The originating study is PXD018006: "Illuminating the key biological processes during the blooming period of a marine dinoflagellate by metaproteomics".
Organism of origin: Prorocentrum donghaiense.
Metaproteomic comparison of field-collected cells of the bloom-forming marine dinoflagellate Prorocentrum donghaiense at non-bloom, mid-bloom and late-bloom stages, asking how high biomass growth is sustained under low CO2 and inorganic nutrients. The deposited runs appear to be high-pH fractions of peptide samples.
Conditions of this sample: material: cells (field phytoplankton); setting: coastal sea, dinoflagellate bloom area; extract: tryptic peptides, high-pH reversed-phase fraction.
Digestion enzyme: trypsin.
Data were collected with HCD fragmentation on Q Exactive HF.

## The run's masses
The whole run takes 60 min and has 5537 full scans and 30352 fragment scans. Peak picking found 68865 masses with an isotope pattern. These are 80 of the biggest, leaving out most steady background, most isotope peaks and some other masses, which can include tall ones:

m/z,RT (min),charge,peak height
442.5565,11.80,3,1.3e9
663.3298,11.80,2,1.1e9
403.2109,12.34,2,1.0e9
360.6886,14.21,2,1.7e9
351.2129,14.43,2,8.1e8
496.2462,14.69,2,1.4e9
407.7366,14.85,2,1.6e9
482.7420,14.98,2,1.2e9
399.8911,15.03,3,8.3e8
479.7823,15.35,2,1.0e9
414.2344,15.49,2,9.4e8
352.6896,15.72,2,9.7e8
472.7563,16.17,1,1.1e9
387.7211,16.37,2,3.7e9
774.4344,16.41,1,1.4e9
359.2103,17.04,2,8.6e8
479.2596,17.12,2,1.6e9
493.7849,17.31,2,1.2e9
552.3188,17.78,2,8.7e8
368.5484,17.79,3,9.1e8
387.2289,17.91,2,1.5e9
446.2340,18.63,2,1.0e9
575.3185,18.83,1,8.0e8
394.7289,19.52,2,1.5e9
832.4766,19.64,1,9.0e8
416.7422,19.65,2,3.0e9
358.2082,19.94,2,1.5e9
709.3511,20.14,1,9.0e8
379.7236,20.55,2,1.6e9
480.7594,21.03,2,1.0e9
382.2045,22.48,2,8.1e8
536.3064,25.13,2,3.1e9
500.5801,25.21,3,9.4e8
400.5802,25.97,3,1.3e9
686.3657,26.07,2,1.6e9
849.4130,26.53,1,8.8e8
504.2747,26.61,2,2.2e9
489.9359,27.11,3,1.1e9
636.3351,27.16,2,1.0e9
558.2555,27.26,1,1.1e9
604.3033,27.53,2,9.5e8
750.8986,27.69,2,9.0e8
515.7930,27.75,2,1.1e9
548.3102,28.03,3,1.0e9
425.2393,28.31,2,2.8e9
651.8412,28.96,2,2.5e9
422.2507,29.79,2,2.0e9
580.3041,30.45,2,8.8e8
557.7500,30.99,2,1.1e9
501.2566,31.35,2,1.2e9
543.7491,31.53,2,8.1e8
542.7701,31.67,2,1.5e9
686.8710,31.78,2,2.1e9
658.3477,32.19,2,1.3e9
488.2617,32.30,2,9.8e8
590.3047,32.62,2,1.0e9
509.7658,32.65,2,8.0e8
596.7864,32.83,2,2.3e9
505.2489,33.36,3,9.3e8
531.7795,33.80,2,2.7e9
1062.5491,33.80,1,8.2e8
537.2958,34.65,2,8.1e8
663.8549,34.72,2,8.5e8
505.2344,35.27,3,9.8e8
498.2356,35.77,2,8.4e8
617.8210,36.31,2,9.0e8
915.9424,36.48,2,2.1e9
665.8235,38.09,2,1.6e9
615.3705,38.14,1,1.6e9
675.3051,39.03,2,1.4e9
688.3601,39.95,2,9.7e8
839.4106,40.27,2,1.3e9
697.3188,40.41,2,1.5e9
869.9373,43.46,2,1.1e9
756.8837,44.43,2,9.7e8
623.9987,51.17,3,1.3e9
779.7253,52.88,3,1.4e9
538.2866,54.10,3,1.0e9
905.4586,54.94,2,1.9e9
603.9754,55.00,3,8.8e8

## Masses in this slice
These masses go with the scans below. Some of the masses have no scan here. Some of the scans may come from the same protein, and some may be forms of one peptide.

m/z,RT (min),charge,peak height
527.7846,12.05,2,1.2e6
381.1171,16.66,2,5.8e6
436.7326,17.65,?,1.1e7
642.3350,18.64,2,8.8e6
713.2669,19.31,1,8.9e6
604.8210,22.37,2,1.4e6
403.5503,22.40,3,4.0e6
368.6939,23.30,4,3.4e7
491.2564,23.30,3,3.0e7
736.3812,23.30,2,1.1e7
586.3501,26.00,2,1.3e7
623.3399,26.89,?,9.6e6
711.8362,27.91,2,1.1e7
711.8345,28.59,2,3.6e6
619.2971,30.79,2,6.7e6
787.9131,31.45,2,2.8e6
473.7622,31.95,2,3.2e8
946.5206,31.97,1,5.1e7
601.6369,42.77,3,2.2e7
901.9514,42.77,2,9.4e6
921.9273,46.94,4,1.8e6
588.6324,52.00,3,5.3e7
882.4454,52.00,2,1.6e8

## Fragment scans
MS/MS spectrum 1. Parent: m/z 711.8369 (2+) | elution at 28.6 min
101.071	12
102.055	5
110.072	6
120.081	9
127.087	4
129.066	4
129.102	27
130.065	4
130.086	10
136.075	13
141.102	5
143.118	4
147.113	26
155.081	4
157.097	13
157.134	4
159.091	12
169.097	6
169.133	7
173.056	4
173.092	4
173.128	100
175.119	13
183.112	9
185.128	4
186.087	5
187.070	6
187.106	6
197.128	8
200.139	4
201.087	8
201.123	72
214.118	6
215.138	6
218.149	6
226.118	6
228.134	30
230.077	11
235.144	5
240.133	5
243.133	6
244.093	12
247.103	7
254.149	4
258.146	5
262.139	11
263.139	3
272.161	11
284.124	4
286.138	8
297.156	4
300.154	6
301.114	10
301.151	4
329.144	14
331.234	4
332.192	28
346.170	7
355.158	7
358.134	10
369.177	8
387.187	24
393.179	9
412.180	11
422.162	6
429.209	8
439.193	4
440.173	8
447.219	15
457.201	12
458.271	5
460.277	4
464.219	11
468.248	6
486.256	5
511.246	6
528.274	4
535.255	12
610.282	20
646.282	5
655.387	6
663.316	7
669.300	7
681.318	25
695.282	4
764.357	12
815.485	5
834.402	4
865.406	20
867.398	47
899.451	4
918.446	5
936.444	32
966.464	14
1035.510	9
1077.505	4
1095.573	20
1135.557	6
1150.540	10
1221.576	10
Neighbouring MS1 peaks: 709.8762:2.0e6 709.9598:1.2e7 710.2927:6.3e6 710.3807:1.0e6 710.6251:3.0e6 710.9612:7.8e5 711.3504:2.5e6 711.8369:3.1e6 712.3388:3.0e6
ID: VGGDQVWAYN(deam)GQK
Conf.: confident, 99%
Peaks accounted for:
imm(Q): 101.071
a2: 129.102
y1-NH3: 130.086
imm(Y): 136.075
y1: 147.113
b2: 157.097
imm(W): 159.091
b3: 214.118
GGD internal: 230.077
y2-NH3: 258.146
GDQ internal: 301.114
a4: 301.151
b4: 329.144
y3: 332.192
GGDQ internal: 358.134
y4-H2O: 429.209
b5-H2O: 439.193
b5-NH3: 440.173
y4: 447.219
b5: 457.201
y5: 610.282
y6: 681.318
y7: 867.398
y8: 966.464
y9-NH3: 1077.505

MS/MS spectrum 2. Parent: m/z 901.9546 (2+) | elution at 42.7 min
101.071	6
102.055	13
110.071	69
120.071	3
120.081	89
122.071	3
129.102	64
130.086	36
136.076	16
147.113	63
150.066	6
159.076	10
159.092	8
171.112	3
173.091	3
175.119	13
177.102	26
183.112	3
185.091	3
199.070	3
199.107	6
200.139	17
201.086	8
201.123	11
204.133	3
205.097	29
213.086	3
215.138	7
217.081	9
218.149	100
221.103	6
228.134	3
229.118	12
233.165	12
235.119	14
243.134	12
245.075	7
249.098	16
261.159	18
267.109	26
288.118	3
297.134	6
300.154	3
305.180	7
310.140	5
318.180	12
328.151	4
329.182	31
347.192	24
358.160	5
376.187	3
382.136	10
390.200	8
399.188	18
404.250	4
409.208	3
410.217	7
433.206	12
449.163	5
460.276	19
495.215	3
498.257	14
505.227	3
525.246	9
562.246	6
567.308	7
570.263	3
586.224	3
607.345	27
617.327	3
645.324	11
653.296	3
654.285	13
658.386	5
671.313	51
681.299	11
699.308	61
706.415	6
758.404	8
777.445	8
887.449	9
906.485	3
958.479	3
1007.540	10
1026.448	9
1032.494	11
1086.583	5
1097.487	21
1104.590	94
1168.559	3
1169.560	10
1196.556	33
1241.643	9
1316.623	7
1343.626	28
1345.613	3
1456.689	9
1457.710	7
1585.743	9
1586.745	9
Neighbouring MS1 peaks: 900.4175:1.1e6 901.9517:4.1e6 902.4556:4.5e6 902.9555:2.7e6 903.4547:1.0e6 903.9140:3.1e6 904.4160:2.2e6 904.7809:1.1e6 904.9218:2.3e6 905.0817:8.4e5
ID: GFLDEHPTEAVFLEAK
Conf.: confident, 99%
Peaks accounted for:
imm(E): 102.055
imm(H): 110.071
imm(F): 120.081
y1-H2O: 129.102
y1-NH3: 130.086
y1: 147.113
AV internal: 171.112
EA-CO internal: 173.091
a2: 177.102
PT internal: 199.107
y2-H2O: 200.139
EA internal: 201.086
y2-NH3: 201.123
b2: 205.097
LE-CO internal: 215.138
DE-CO internal: 217.081
y2: 218.149
LD internal: 229.118
FL-CO internal: 233.165
HP internal: 235.119
LE internal: 243.134
DE internal: 245.075
EH-H2O internal: 249.098
FL internal: 261.159
EH internal: 267.109
EAV internal: 300.154
PTE-H2O internal: 310.140
b3: 318.180
PTE internal: 328.151
y3-H2O: 329.182
y3: 347.192
LDE internal: 358.160
FLD internal: 376.187
DEH internal: 382.136
FLE internal: 390.200
PTEA internal: 399.188
b4: 433.206
y4: 460.276
LDEH internal: 495.215
PTEAV internal: 498.257
FLDE internal: 505.227
b5: 562.246
y5: 607.345
PTEAVF internal: 645.324
a6: 671.313
b6-H2O: 681.299
b6: 699.308
y6: 706.415
y7: 777.445
y8: 906.485
y9: 1007.540
b9: 1026.448
y10-H2O: 1086.583
b10: 1097.487
y10: 1104.590
a11: 1168.559
b11: 1196.556
y11: 1241.643
b12: 1343.626
b14: 1585.743
b14 isotope: 1586.745

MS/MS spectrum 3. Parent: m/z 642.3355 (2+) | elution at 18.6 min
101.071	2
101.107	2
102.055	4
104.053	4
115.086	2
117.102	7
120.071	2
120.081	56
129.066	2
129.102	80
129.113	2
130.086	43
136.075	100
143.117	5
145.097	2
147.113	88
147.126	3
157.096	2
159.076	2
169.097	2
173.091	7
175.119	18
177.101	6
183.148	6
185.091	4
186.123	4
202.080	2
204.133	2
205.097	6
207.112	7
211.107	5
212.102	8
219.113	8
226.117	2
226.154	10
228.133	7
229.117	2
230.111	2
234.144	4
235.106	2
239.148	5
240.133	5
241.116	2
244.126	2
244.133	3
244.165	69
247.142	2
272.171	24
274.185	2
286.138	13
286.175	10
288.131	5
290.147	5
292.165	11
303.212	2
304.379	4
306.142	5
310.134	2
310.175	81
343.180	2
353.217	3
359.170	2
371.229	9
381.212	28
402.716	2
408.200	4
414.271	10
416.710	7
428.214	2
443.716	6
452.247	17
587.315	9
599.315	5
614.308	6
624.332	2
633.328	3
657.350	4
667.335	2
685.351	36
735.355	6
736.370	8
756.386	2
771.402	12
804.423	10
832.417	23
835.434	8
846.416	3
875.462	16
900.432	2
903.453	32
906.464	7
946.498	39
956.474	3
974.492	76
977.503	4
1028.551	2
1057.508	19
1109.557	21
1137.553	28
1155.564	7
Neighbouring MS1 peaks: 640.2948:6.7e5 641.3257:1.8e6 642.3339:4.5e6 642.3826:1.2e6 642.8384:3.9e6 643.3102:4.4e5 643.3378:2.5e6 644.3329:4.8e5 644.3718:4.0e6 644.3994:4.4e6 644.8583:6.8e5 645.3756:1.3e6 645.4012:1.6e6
ID: KAEQVQ(deam)FAAYK
Conf.: possible, 60%
Competing matches: KAEQ(deam)VQFAAYK [possible, 40%]
Peaks accounted for (best match):
imm(Q): 101.071
a1: 101.107
imm(E): 102.055
imm(F): 120.081
y1-H2O: 129.102
y1-NH3: 130.086
imm(Y): 136.075
y1: 147.113
AY-CO internal: 207.112
FA internal: 219.113
QV internal: 228.133
VQ(deam) internal: 229.117
AY internal: 235.106
FAA internal: 290.147
y2-H2O: 292.165
AAY internal: 306.142
y2: 310.175
b6²⁺: 343.180
y3: 381.212
b7-NH3²⁺: 408.200
b7²⁺: 416.710
AEQV internal: 428.214
b8-NH3²⁺: 443.716
y4: 452.247
y5: 599.315
precursor-H2O²⁺: 633.328
b6-H2O: 667.335
b6: 685.351
a7: 804.423
b7: 832.417
a8: 875.462
b8: 903.453
a9: 946.498
b9-H2O: 956.474
b9: 974.492
a10: 1109.557
b10: 1137.553
y10: 1155.564

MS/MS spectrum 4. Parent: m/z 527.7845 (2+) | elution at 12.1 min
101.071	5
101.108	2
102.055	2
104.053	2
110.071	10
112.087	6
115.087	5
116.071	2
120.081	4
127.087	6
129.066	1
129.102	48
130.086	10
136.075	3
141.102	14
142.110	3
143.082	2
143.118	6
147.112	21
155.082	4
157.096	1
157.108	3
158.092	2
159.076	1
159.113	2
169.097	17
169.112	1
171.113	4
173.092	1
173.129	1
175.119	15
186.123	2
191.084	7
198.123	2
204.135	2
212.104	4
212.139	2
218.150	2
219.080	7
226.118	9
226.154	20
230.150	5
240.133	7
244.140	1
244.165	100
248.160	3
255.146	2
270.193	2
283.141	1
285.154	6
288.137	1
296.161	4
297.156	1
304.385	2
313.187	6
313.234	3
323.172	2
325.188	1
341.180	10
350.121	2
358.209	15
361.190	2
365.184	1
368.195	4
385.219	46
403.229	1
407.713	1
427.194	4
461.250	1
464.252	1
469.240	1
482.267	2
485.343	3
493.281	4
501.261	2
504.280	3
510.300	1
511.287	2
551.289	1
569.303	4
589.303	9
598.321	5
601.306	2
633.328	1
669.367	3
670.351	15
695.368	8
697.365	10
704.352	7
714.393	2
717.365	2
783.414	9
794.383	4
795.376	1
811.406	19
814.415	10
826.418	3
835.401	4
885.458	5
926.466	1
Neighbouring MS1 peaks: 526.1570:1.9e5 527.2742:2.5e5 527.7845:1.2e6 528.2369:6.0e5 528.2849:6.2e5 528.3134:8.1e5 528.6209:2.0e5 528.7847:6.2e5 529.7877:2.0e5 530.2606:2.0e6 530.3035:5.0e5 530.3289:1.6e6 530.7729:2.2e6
ID: RLDPSQNPK
Conf.: probable, 95%
Peaks accounted for:
imm(Q): 101.071
imm(K): 101.108
imm(R-NH3): 112.087
y1-H2O: 129.102
y1-NH3: 130.086
y1: 147.112
NP internal: 212.104
y2-H2O: 226.154
y2: 244.165
b2: 270.193
b5²⁺: 285.154
y3-NH3: 341.180
y3: 358.209
b3-NH3: 368.195
b3: 385.219
PSQN internal: 427.194
y4-NH3: 469.240
b4: 482.267
b5-H2O: 551.289
b5: 569.303
a6: 669.367
y6: 670.351
b6: 697.365
a7: 783.414
b7-NH3: 794.383
b7: 811.406

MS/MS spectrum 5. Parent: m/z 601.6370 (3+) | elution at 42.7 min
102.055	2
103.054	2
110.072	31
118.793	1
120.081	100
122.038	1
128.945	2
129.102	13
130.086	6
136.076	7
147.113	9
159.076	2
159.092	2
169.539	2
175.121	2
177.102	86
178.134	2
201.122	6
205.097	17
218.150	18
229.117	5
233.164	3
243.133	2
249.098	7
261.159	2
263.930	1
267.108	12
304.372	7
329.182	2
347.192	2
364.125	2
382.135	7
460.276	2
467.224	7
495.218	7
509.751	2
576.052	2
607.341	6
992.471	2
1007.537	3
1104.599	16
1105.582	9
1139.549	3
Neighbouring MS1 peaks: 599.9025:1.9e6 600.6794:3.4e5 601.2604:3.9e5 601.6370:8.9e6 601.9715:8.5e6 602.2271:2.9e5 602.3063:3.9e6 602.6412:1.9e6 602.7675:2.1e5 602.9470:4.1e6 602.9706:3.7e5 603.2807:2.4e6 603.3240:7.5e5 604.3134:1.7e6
Same neutral mass as scan 2, in a different charge state and at about the same time. The peaks in common include scan 2's b2, y1, y2, y3, y4, y5, y9 and y10.
ID: GFLDEHPTEAVFLEAK
Conf.: confident, 99%
Peaks accounted for:
imm(E): 102.055
imm(H): 110.072
imm(F): 120.081
y1-H2O: 129.102
y1-NH3: 130.086
y1: 147.113
a2: 177.102
y2-NH3: 201.122
b2: 205.097
y2: 218.150
LD internal: 229.117
FL-CO internal: 233.164
LE internal: 243.133
EH-H2O internal: 249.098
FL internal: 261.159
EH internal: 267.108
y3-H2O: 329.182
y3: 347.192
DEH-H2O internal: 364.125
DEH internal: 382.135
y4: 460.276
LDEH internal: 495.218
y5: 607.341
y9: 1007.537
y10: 1104.599

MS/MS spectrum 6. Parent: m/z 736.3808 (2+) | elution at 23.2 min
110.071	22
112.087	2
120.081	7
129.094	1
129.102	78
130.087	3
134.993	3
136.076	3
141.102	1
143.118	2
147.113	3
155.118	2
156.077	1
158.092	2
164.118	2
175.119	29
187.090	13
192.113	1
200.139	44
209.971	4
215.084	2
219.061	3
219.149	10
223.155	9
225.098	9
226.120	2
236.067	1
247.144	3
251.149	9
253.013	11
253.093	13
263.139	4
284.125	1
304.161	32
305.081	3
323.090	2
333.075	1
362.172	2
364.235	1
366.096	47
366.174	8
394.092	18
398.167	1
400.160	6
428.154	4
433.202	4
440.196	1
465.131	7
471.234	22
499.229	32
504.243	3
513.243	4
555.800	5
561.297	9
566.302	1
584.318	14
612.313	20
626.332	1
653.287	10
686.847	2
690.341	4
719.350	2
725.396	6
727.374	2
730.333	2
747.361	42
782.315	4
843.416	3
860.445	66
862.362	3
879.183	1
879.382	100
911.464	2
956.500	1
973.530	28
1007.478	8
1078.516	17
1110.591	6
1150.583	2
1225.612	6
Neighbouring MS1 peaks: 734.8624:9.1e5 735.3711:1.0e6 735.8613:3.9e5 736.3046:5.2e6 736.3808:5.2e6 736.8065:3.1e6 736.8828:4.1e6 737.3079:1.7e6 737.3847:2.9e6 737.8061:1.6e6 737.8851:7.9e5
ID: VFDHIIGEKEER
Conf.: confident, 99%
Peaks accounted for:
imm(H): 110.071
imm(R-NH3): 112.087
imm(F): 120.081
y1-NH3: 158.092
y1: 175.119
a2: 219.149
HI-CO internal: 223.155
DH-CO internal: 225.098
b2: 247.144
HI internal: 251.149
DH internal: 253.093
y2: 304.161
b3: 362.172
HII internal: 364.235
DHI internal: 366.174
FDH internal: 400.160
y3: 433.202
a4: 471.234
b4: 499.229
FDHI internal: 513.243
y9²⁺: 555.800
y4: 561.297
a5: 584.318
b5: 612.313
y11²⁺: 686.847
y5: 690.341
b6: 725.396
precursor-H2O²⁺: 727.374
y6-NH3: 730.333
y6: 747.361
y7-NH3: 843.416
y7: 860.445
b8: 911.464
y8-NH3: 956.500
y8: 973.530
y9: 1110.591
b10-H2O: 1150.583
y10: 1225.612

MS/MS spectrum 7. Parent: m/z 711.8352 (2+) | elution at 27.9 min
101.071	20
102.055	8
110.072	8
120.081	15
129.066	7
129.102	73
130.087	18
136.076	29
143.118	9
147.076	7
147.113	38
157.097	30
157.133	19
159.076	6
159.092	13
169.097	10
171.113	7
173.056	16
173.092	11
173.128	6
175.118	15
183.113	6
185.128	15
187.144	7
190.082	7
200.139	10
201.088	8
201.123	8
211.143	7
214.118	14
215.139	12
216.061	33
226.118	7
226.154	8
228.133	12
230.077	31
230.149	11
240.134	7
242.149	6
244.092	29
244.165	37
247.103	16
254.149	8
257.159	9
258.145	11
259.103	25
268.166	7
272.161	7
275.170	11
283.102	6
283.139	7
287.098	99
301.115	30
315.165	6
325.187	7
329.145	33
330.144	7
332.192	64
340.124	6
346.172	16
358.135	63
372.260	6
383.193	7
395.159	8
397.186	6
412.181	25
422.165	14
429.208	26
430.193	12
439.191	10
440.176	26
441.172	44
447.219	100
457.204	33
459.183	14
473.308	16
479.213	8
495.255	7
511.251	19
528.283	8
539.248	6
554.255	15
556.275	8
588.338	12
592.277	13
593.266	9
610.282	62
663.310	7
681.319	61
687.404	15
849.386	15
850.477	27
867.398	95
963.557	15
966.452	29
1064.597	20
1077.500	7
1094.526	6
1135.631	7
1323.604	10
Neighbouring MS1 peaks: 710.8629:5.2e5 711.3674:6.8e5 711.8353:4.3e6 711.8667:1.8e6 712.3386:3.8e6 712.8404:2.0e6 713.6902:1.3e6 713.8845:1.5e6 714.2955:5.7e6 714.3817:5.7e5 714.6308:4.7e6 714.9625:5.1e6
Same precursor as scan 1. Recurring here: that scan's b4, b5, y1, y3, y4, y5, y6 and y7.
ID: VGGDQVWAYN(deam)GQK
Conf.: confident, 99%
Peaks accounted for:
imm(Q): 101.071
a2: 129.102
y1-NH3: 130.087
imm(Y): 136.076
y1: 147.113
b2: 157.097
imm(W): 159.092
GD internal: 173.056
QV-CO internal: 200.139
b3: 214.118
QV internal: 228.133
GGD internal: 230.077
DQ internal: 244.092
y2-H2O: 257.159
y2-NH3: 258.145
y2: 275.170
GDQ internal: 301.115
y3-NH3: 315.165
b4: 329.145
y3: 332.192
GGDQ internal: 358.135
y4-H2O: 429.208
y4-NH3: 430.193
b5-H2O: 439.191
b5-NH3: 440.176
y4: 447.219
b5: 457.204
b6-NH3: 539.248
b6: 556.275
y5: 610.282
y6: 681.319
y7: 867.398
y9-NH3: 1077.500
y9: 1094.526
y12: 1323.604

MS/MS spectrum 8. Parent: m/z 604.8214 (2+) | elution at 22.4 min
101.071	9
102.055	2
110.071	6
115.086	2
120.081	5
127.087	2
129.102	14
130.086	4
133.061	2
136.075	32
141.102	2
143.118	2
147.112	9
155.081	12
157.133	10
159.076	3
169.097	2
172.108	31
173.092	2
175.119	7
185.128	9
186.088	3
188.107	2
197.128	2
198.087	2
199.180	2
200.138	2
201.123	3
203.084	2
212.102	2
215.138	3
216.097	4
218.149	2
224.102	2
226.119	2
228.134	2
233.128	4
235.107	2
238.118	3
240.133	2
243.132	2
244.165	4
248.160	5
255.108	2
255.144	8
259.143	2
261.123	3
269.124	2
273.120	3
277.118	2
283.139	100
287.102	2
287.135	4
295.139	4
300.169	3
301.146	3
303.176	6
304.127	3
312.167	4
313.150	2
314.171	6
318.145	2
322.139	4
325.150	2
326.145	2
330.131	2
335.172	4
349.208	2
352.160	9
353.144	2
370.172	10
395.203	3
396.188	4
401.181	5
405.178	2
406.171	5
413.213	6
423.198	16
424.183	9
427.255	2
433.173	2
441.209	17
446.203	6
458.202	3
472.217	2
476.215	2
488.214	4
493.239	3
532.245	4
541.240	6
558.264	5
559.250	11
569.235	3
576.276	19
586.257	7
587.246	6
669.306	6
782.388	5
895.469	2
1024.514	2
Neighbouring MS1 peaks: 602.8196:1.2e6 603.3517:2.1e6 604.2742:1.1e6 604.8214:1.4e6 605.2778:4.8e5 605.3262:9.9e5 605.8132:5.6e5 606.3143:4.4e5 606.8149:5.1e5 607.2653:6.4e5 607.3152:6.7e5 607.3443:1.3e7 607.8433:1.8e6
ID: AIEILHNDGAR
Conf.: probable, 90%
Peaks accounted for:
imm(E): 102.055
imm(H): 110.071
a2: 157.133
y1: 175.119
b2: 185.128
y3: 303.176
b3: 314.171
y4-NH3: 401.181
b4: 427.255
y5: 532.245
y6: 669.306
y7: 782.388
y8: 895.469
y9: 1024.514

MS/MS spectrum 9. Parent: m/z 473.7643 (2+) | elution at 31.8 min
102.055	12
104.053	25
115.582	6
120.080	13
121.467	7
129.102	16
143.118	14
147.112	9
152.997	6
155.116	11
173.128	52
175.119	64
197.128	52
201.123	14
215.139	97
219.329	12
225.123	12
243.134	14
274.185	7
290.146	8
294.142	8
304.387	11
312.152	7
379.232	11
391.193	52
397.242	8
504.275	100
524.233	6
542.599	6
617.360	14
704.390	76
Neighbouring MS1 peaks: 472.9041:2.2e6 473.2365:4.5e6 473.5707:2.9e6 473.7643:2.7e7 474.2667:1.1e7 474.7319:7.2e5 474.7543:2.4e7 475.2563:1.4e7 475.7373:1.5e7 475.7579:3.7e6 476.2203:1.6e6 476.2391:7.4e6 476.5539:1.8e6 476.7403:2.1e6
ID: ELSILTDR
Conf.: probable, 95%
Peaks accounted for:
a1: 102.055
LS-CO internal: 173.128
y1: 175.119
LS internal: 201.123
a2: 215.139
b2-H2O: 225.123
b2: 243.134
y2: 290.146
b3-H2O: 312.152
y3: 391.193
y4: 504.275
y5: 617.360
y6: 704.390

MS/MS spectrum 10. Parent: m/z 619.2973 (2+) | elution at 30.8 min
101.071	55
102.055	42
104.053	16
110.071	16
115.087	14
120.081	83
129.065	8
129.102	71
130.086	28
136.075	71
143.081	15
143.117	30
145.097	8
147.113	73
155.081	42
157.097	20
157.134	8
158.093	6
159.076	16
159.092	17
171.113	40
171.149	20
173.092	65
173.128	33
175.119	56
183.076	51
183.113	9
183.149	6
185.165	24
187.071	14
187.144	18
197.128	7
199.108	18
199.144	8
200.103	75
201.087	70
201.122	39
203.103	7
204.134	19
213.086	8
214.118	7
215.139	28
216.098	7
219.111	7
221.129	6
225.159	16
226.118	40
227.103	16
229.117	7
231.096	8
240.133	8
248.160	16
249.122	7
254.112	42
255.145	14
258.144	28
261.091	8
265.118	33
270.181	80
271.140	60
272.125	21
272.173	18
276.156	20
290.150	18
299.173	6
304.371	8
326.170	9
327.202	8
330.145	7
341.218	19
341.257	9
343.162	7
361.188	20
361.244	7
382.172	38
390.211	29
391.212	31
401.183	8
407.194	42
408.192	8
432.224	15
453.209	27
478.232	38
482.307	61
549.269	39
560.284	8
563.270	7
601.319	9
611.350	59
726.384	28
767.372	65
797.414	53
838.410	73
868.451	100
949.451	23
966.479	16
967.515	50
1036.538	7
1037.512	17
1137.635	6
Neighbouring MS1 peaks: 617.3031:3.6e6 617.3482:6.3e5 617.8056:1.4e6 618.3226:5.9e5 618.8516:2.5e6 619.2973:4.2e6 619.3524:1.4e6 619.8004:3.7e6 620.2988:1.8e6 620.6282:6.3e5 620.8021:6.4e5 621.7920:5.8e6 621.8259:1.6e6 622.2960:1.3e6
ID: EAAQAFAAAMEK
Conf.: confident, 99%
Peaks accounted for:
imm(Q): 101.071
a1: 102.055
imm(M): 104.053
imm(F): 120.081
y1-H2O: 129.102
y1-NH3: 130.086
y1: 147.113
a2: 173.092
b2-H2O: 183.076
b2: 201.087
AAA internal: 214.118
b3-H2O: 254.112
y2-H2O: 258.144
AAQ internal: 271.140
b3: 272.125
y2: 276.156
AFA internal: 290.150
AFAA internal: 361.188
b4-H2O: 382.172
y3: 407.194
b5-H2O: 453.209
y4: 478.232
y5: 549.269
y7: 767.372
y8: 838.410
y9-NH3: 949.451
y9: 966.479
y10: 1037.512

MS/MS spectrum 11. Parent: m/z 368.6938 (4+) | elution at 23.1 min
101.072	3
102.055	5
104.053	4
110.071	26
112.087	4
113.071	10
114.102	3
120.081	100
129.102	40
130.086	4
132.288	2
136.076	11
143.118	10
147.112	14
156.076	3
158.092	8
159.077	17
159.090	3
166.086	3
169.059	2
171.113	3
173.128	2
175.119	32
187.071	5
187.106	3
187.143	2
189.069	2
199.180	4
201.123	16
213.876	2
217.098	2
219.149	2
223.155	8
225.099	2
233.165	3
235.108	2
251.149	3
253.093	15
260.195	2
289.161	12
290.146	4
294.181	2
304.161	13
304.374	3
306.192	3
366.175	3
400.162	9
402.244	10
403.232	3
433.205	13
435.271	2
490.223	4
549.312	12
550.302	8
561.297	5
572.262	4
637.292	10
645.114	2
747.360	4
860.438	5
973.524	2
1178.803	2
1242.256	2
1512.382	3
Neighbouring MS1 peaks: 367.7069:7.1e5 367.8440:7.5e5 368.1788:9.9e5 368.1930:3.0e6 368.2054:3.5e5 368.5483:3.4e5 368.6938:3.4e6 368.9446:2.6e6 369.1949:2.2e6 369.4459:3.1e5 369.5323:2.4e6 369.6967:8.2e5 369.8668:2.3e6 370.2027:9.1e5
The same neutral mass as scan 6, in a different charge state and at about the same time. Recurring here: that scan's y1, y2, y3, y4, y6, y7 and y8.
ID: VFDHIIGEKEER
Conf.: confident, 99%
Peaks accounted for:
imm(E): 102.055
imm(H): 110.071
imm(R-NH3): 112.087
imm(F): 120.081
IG-CO internal: 143.118
y1-NH3: 158.092
GE-CO internal: 159.077
GE-H2O internal: 169.059
IG internal: 171.113
y1: 175.119
GE internal: 187.071
a2: 219.149
HI-CO internal: 223.155
DH-CO internal: 225.099
HI internal: 251.149
DH internal: 253.093
y2: 304.161
DHI internal: 366.175
FDH internal: 400.162
y3: 433.205
y4: 561.297
y6: 747.360
y7: 860.438
y8: 973.524

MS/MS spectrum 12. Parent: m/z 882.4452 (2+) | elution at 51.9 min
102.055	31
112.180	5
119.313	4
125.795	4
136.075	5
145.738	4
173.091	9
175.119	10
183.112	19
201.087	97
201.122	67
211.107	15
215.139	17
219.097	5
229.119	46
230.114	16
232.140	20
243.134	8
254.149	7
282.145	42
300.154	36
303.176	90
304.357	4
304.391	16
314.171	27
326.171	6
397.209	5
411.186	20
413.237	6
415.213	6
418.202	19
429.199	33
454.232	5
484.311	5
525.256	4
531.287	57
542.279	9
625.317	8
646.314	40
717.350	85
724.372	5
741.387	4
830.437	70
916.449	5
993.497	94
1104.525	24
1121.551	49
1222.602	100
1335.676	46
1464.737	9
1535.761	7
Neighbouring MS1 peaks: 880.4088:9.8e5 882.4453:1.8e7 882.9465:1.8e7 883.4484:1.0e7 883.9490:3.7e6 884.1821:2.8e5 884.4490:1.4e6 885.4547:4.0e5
ID: EVAELTQYIADLDAGR
Conf.: confident, 99%
Peaks accounted for:
a1: 102.055
imm(Y): 136.075
AE-CO internal: 173.091
y1: 175.119
AE internal: 201.087
a2: 201.122
b2-H2O: 211.107
LT internal: 215.139
b2: 229.119
TQ internal: 230.114
y2: 232.140
EL internal: 243.134
b3-H2O: 282.145
b3: 300.154
y3: 303.176
AEL internal: 314.171
b4-H2O: 411.186
VAEL internal: 413.237
y4: 418.202
b4: 429.199
y5: 531.287
b5: 542.279
b6-H2O: 625.317
y6: 646.314
y7: 717.350
y8: 830.437
b8-H2O: 916.449
y9: 993.497
y10-NH3: 1104.525
y10: 1121.551
y11: 1222.602
y12: 1335.676
y13: 1464.737
y14: 1535.761

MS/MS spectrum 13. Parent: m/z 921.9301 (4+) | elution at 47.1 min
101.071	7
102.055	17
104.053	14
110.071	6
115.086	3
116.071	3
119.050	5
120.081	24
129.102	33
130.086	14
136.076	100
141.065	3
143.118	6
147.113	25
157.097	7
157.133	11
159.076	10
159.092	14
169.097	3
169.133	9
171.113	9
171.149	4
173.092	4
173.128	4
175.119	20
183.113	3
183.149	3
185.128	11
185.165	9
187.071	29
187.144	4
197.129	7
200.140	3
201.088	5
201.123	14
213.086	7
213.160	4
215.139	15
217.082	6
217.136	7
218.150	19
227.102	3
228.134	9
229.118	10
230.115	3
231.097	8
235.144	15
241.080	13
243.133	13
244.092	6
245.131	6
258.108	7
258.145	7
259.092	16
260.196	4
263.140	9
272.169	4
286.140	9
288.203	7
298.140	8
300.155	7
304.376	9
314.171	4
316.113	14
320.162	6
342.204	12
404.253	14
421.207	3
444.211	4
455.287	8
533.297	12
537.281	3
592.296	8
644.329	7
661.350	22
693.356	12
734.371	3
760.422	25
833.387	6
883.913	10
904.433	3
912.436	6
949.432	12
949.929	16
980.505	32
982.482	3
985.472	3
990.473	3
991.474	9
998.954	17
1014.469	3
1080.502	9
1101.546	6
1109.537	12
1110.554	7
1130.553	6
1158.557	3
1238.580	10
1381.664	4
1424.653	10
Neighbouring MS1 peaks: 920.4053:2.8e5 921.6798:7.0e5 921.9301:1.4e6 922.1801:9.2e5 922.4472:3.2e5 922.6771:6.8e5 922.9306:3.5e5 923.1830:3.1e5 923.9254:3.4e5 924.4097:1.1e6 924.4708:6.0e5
ID: KYEAELGMTVTHYENMVYVGEEEGYVQESVAK as its M+2 isotope
Conf.: confident, 99%
Peaks accounted for:
imm(Q): 101.071
imm(E): 102.055
imm(M): 104.053
imm(H): 110.071
y1-H2O: 129.102
y1-NH3: 130.086
imm(Y): 136.076
LG-CO internal: 143.118
y1: 147.113
VG internal: 157.097
GE-CO internal: 159.076
LG internal: 171.113
EA-CO internal: 173.092
GE internal: 187.071
y2-H2O: 200.140
EA internal: 201.088
y2-NH3: 201.123
EL-CO internal: 215.139
ES internal: 217.082
y2: 218.150
VQ internal: 228.134
QE-CO internal: 230.115
EE-CO internal: 231.097
VY-CO internal: 235.144
EE-H2O internal: 241.080
EL internal: 243.133
EN internal: 244.092
QE internal: 258.108
y5-H2O²⁺: 258.145
EE internal: 259.092
VY internal: 263.140
VGE internal: 286.140
ELG internal: 300.155
AEL internal: 314.171
GEE internal: 316.113
YVG internal: 320.162
y4: 404.253
b3: 421.207
VQES internal: 444.211
y5: 533.297
y6-NH3: 644.329
y6: 661.350
b6: 734.371
y7: 760.422
b15²⁺: 883.913
b8-H2O: 904.433
b16²⁺: 949.432
y17-H2O²⁺: 949.929
y9: 980.505
b17²⁺: 998.954
b18²⁺: 1080.502
y10: 1109.537
b20²⁺: 1158.557
y11: 1238.580
y13: 1424.653

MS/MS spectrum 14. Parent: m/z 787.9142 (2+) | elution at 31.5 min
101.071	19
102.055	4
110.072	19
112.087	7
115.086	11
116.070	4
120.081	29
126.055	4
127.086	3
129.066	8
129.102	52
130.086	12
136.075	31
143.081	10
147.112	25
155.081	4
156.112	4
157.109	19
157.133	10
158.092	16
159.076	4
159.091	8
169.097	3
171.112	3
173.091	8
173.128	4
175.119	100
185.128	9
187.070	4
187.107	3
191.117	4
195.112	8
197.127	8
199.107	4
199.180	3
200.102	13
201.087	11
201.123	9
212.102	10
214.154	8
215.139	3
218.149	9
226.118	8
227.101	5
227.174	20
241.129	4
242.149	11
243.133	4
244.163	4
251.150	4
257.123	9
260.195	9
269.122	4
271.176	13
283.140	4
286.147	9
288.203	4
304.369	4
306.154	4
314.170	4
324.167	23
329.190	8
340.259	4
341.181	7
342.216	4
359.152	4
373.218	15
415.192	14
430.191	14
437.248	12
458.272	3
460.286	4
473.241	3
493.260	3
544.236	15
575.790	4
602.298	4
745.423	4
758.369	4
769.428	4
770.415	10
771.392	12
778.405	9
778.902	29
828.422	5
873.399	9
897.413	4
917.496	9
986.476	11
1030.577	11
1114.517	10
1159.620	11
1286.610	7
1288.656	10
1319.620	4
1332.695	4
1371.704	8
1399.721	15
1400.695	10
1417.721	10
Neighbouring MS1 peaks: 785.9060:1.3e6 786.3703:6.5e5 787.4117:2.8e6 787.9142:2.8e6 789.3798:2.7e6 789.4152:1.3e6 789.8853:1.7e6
ID: REEEIESLQTALR as its M+1 isotope
Conf.: confident, 99%
Peaks accounted for:
imm(Q): 101.071
imm(E): 102.055
imm(R-NH3): 112.087
y1-H2O: 157.109
y1-NH3: 158.092
y1: 175.119
b2-NH3: 269.122
y2-NH3: 271.176
b2: 286.147
y2: 288.203
y3-NH3: 342.216
b3: 415.192
y4: 460.286
b4: 544.236
precursor-H2O²⁺: 778.405
precursor-NH3²⁺: 778.902
b7: 873.399
y8: 917.496
b8: 986.476
y9: 1030.577
b9: 1114.517
y10: 1159.620
b11: 1286.610
y11: 1288.656
a12: 1371.704
b12: 1399.721
y12-NH3: 1400.695
y12: 1417.721

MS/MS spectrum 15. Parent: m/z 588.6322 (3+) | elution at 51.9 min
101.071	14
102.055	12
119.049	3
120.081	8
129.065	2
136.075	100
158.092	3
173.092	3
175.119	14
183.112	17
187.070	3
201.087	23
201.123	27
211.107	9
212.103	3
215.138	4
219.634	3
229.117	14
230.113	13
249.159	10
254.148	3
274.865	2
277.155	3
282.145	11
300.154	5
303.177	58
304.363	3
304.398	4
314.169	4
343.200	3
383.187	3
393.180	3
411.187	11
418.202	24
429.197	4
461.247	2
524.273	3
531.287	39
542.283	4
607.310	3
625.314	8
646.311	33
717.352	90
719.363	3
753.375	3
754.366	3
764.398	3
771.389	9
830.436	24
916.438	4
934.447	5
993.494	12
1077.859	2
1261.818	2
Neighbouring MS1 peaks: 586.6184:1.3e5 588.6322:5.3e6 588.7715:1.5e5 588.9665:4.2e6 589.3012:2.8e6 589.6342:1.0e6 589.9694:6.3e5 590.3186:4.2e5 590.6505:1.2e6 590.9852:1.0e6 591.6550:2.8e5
The same neutral mass as scan 12, at another charge and at about the same time. The peaks in common include that scan's y1, y3, y4, y5, y6, y7, y8 and y9.
ID: EVAELTQYIADLDAGR
Conf.: confident, 99%
Peaks accounted for:
imm(Q): 101.071
a1: 102.055
AG internal: 129.065
imm(Y): 136.075
y1-NH3: 158.092
AE-CO internal: 173.092
y1: 175.119
AD internal: 187.070
AE internal: 201.087
a2: 201.123
b2-H2O: 211.107
TQ-H2O internal: 212.103
LT internal: 215.138
b2: 229.117
TQ internal: 230.113
YI-CO internal: 249.159
YI internal: 277.155
b3-H2O: 282.145
b3: 300.154
y3: 303.177
AEL internal: 314.169
LTQ internal: 343.200
b4-H2O: 411.187
y4: 418.202
b4: 429.197
b5-H2O: 524.273
y5: 531.287
b5: 542.283
b6-H2O: 625.314
y6: 646.311
y7: 717.352
b7-H2O: 753.375
b7-NH3: 754.366
b7: 771.389
y8: 830.436
b8-H2O: 916.438
b8: 934.447
y9: 993.494

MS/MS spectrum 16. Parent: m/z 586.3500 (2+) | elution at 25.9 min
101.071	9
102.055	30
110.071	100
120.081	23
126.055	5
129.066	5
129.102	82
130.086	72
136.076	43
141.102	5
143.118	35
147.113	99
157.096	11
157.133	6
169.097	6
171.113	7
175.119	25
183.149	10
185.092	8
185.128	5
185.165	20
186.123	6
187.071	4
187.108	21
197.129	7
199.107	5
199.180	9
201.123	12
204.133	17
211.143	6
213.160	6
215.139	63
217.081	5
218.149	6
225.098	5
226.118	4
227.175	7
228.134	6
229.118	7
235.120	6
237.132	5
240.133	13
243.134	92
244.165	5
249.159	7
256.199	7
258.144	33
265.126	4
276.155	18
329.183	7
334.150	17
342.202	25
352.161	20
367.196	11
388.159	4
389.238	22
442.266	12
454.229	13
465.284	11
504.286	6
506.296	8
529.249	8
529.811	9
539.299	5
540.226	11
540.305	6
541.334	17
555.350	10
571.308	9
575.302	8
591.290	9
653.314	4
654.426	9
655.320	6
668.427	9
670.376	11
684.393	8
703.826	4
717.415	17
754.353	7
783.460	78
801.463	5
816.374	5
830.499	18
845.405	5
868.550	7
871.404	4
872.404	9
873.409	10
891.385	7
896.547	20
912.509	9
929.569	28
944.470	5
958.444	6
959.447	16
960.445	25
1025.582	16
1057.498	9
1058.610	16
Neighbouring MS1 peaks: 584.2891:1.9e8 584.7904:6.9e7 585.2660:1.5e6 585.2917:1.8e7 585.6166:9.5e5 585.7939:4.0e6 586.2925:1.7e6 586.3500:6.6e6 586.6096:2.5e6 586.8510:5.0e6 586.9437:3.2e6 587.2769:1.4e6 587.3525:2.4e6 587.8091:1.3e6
ID: IEVLK(me)ADIEK
Conf.: likely, 65%
Competing matches: IEVLKAD(me)IEK [unlikely, 20%]
Peaks accounted for (best match):
imm(E): 102.055
y1-H2O: 129.102
y1-NH3: 130.086
y1: 147.113
VL-CO internal: 185.165
AD internal: 187.071
EV-CO internal: 201.123
VL internal: 213.160
a2: 215.139
EV internal: 229.118
b2: 243.134
LK(me) internal: 256.199
y2-H2O: 258.144
y2: 276.155
K(me)AD internal: 329.183
b3: 342.202
y3: 389.238
LK(me)AD internal: 442.266
y8²⁺: 465.284
b9-H2O²⁺: 504.286
y9²⁺: 529.811
y5: 575.302
b6: 668.427
y6: 717.415
b7: 783.460
y7: 830.499
a8: 868.550
b8: 896.547
y8: 929.569
b9: 1025.582
y9: 1058.610

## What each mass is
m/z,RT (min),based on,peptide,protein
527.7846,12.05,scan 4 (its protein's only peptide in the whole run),RLDPSQNPK,Uncharacterized protein (A0ABN9R6C3) (rests on one peptide)
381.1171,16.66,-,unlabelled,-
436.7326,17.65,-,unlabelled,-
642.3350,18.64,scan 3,KAEQVQ(deam)FAAYK (site uncertain),Uncharacterized protein (A0ABN9TSY4)
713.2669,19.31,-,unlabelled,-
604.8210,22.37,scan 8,AIEILHNDGAR,Uncharacterized protein (A0ABN9UB51)
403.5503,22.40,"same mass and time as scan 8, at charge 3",AIEILHNDGAR,Uncharacterized protein (A0ABN9UB51)
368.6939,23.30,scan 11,VFDHIIGEKEER,EF-hand domain-containing protein (A0ABN9XMU2)
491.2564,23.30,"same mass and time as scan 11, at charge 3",VFDHIIGEKEER,EF-hand domain-containing protein (A0ABN9XMU2)
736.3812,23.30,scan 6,VFDHIIGEKEER,EF-hand domain-containing protein (A0ABN9XMU2)
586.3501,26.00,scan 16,IEVLK(me)ADIEK (site uncertain),Uncharacterized protein (A0ABN9TSY4)
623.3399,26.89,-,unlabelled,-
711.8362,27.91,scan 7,VGGDQVWAYN(deam)GQK,EF-hand domain-containing protein (A0ABN9XMU2)
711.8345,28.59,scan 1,VGGDQVWAYN(deam)GQK,EF-hand domain-containing protein (A0ABN9XMU2)
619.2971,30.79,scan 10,EAAQAFAAAMEK,EF-hand domain-containing protein (A0ABN9XMU2)
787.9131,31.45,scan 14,REEEIESLQTALR as its M+1 isotope,Uncharacterized protein (A0ABN9TSY4)
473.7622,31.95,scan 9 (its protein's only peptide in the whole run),ELSILTDR,Sjoegren syndrome nuclear autoantigen 1 (A0ABN9U9U1) (rests on one peptide)
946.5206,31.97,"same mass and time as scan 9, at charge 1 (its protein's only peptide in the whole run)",ELSILTDR,Sjoegren syndrome nuclear autoantigen 1 (A0ABN9U9U1) (rests on one peptide)
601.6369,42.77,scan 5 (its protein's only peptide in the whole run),GFLDEHPTEAVFLEAK,Phosphatidylinositol-specific phospholipase C X domain-containing protein (A0ABN9T1F5) (rests on one peptide)
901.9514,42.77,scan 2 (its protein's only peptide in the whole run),GFLDEHPTEAVFLEAK,Phosphatidylinositol-specific phospholipase C X domain-containing protein (A0ABN9T1F5) (rests on one peptide)
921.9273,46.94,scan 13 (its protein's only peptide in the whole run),KYEAELGMTVTHYENMVYVGEEEGYVQESVAK as its M+2 isotope,sulfate adenylyltransferase (A0ABN9RZH2) (rests on one peptide)
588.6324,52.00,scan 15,EVAELTQYIADLDAGR,Uncharacterized protein (A0ABN9UB51)
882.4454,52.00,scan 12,EVAELTQYIADLDAGR,Uncharacterized protein (A0ABN9UB51)

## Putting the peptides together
- Scans 1, 6, 7, 10 and 11: 3 peptides of EF-hand domain-containing protein (PCOR1329_LOCUS76909, A0ABN9XMU2, Prorocentrum cordatum). These scans cover residues 100-112, 620-631 and 749-760 of its 924 residues.
- Scans 3, 14 and 16: 3 peptides of Uncharacterized protein (PCOR1329_LOCUS41993, A0ABN9TSY4, Prorocentrum cordatum). These scans cover residues 66-76, 97-106 and 675-687 of its 694 residues.
- Scans 8, 12 and 15: 2 peptides of Uncharacterized protein (PCOR1329_LOCUS46941, A0ABN9UB51, Prorocentrum cordatum). These scans cover residues 611-626 and 879-889 of its 1275 residues.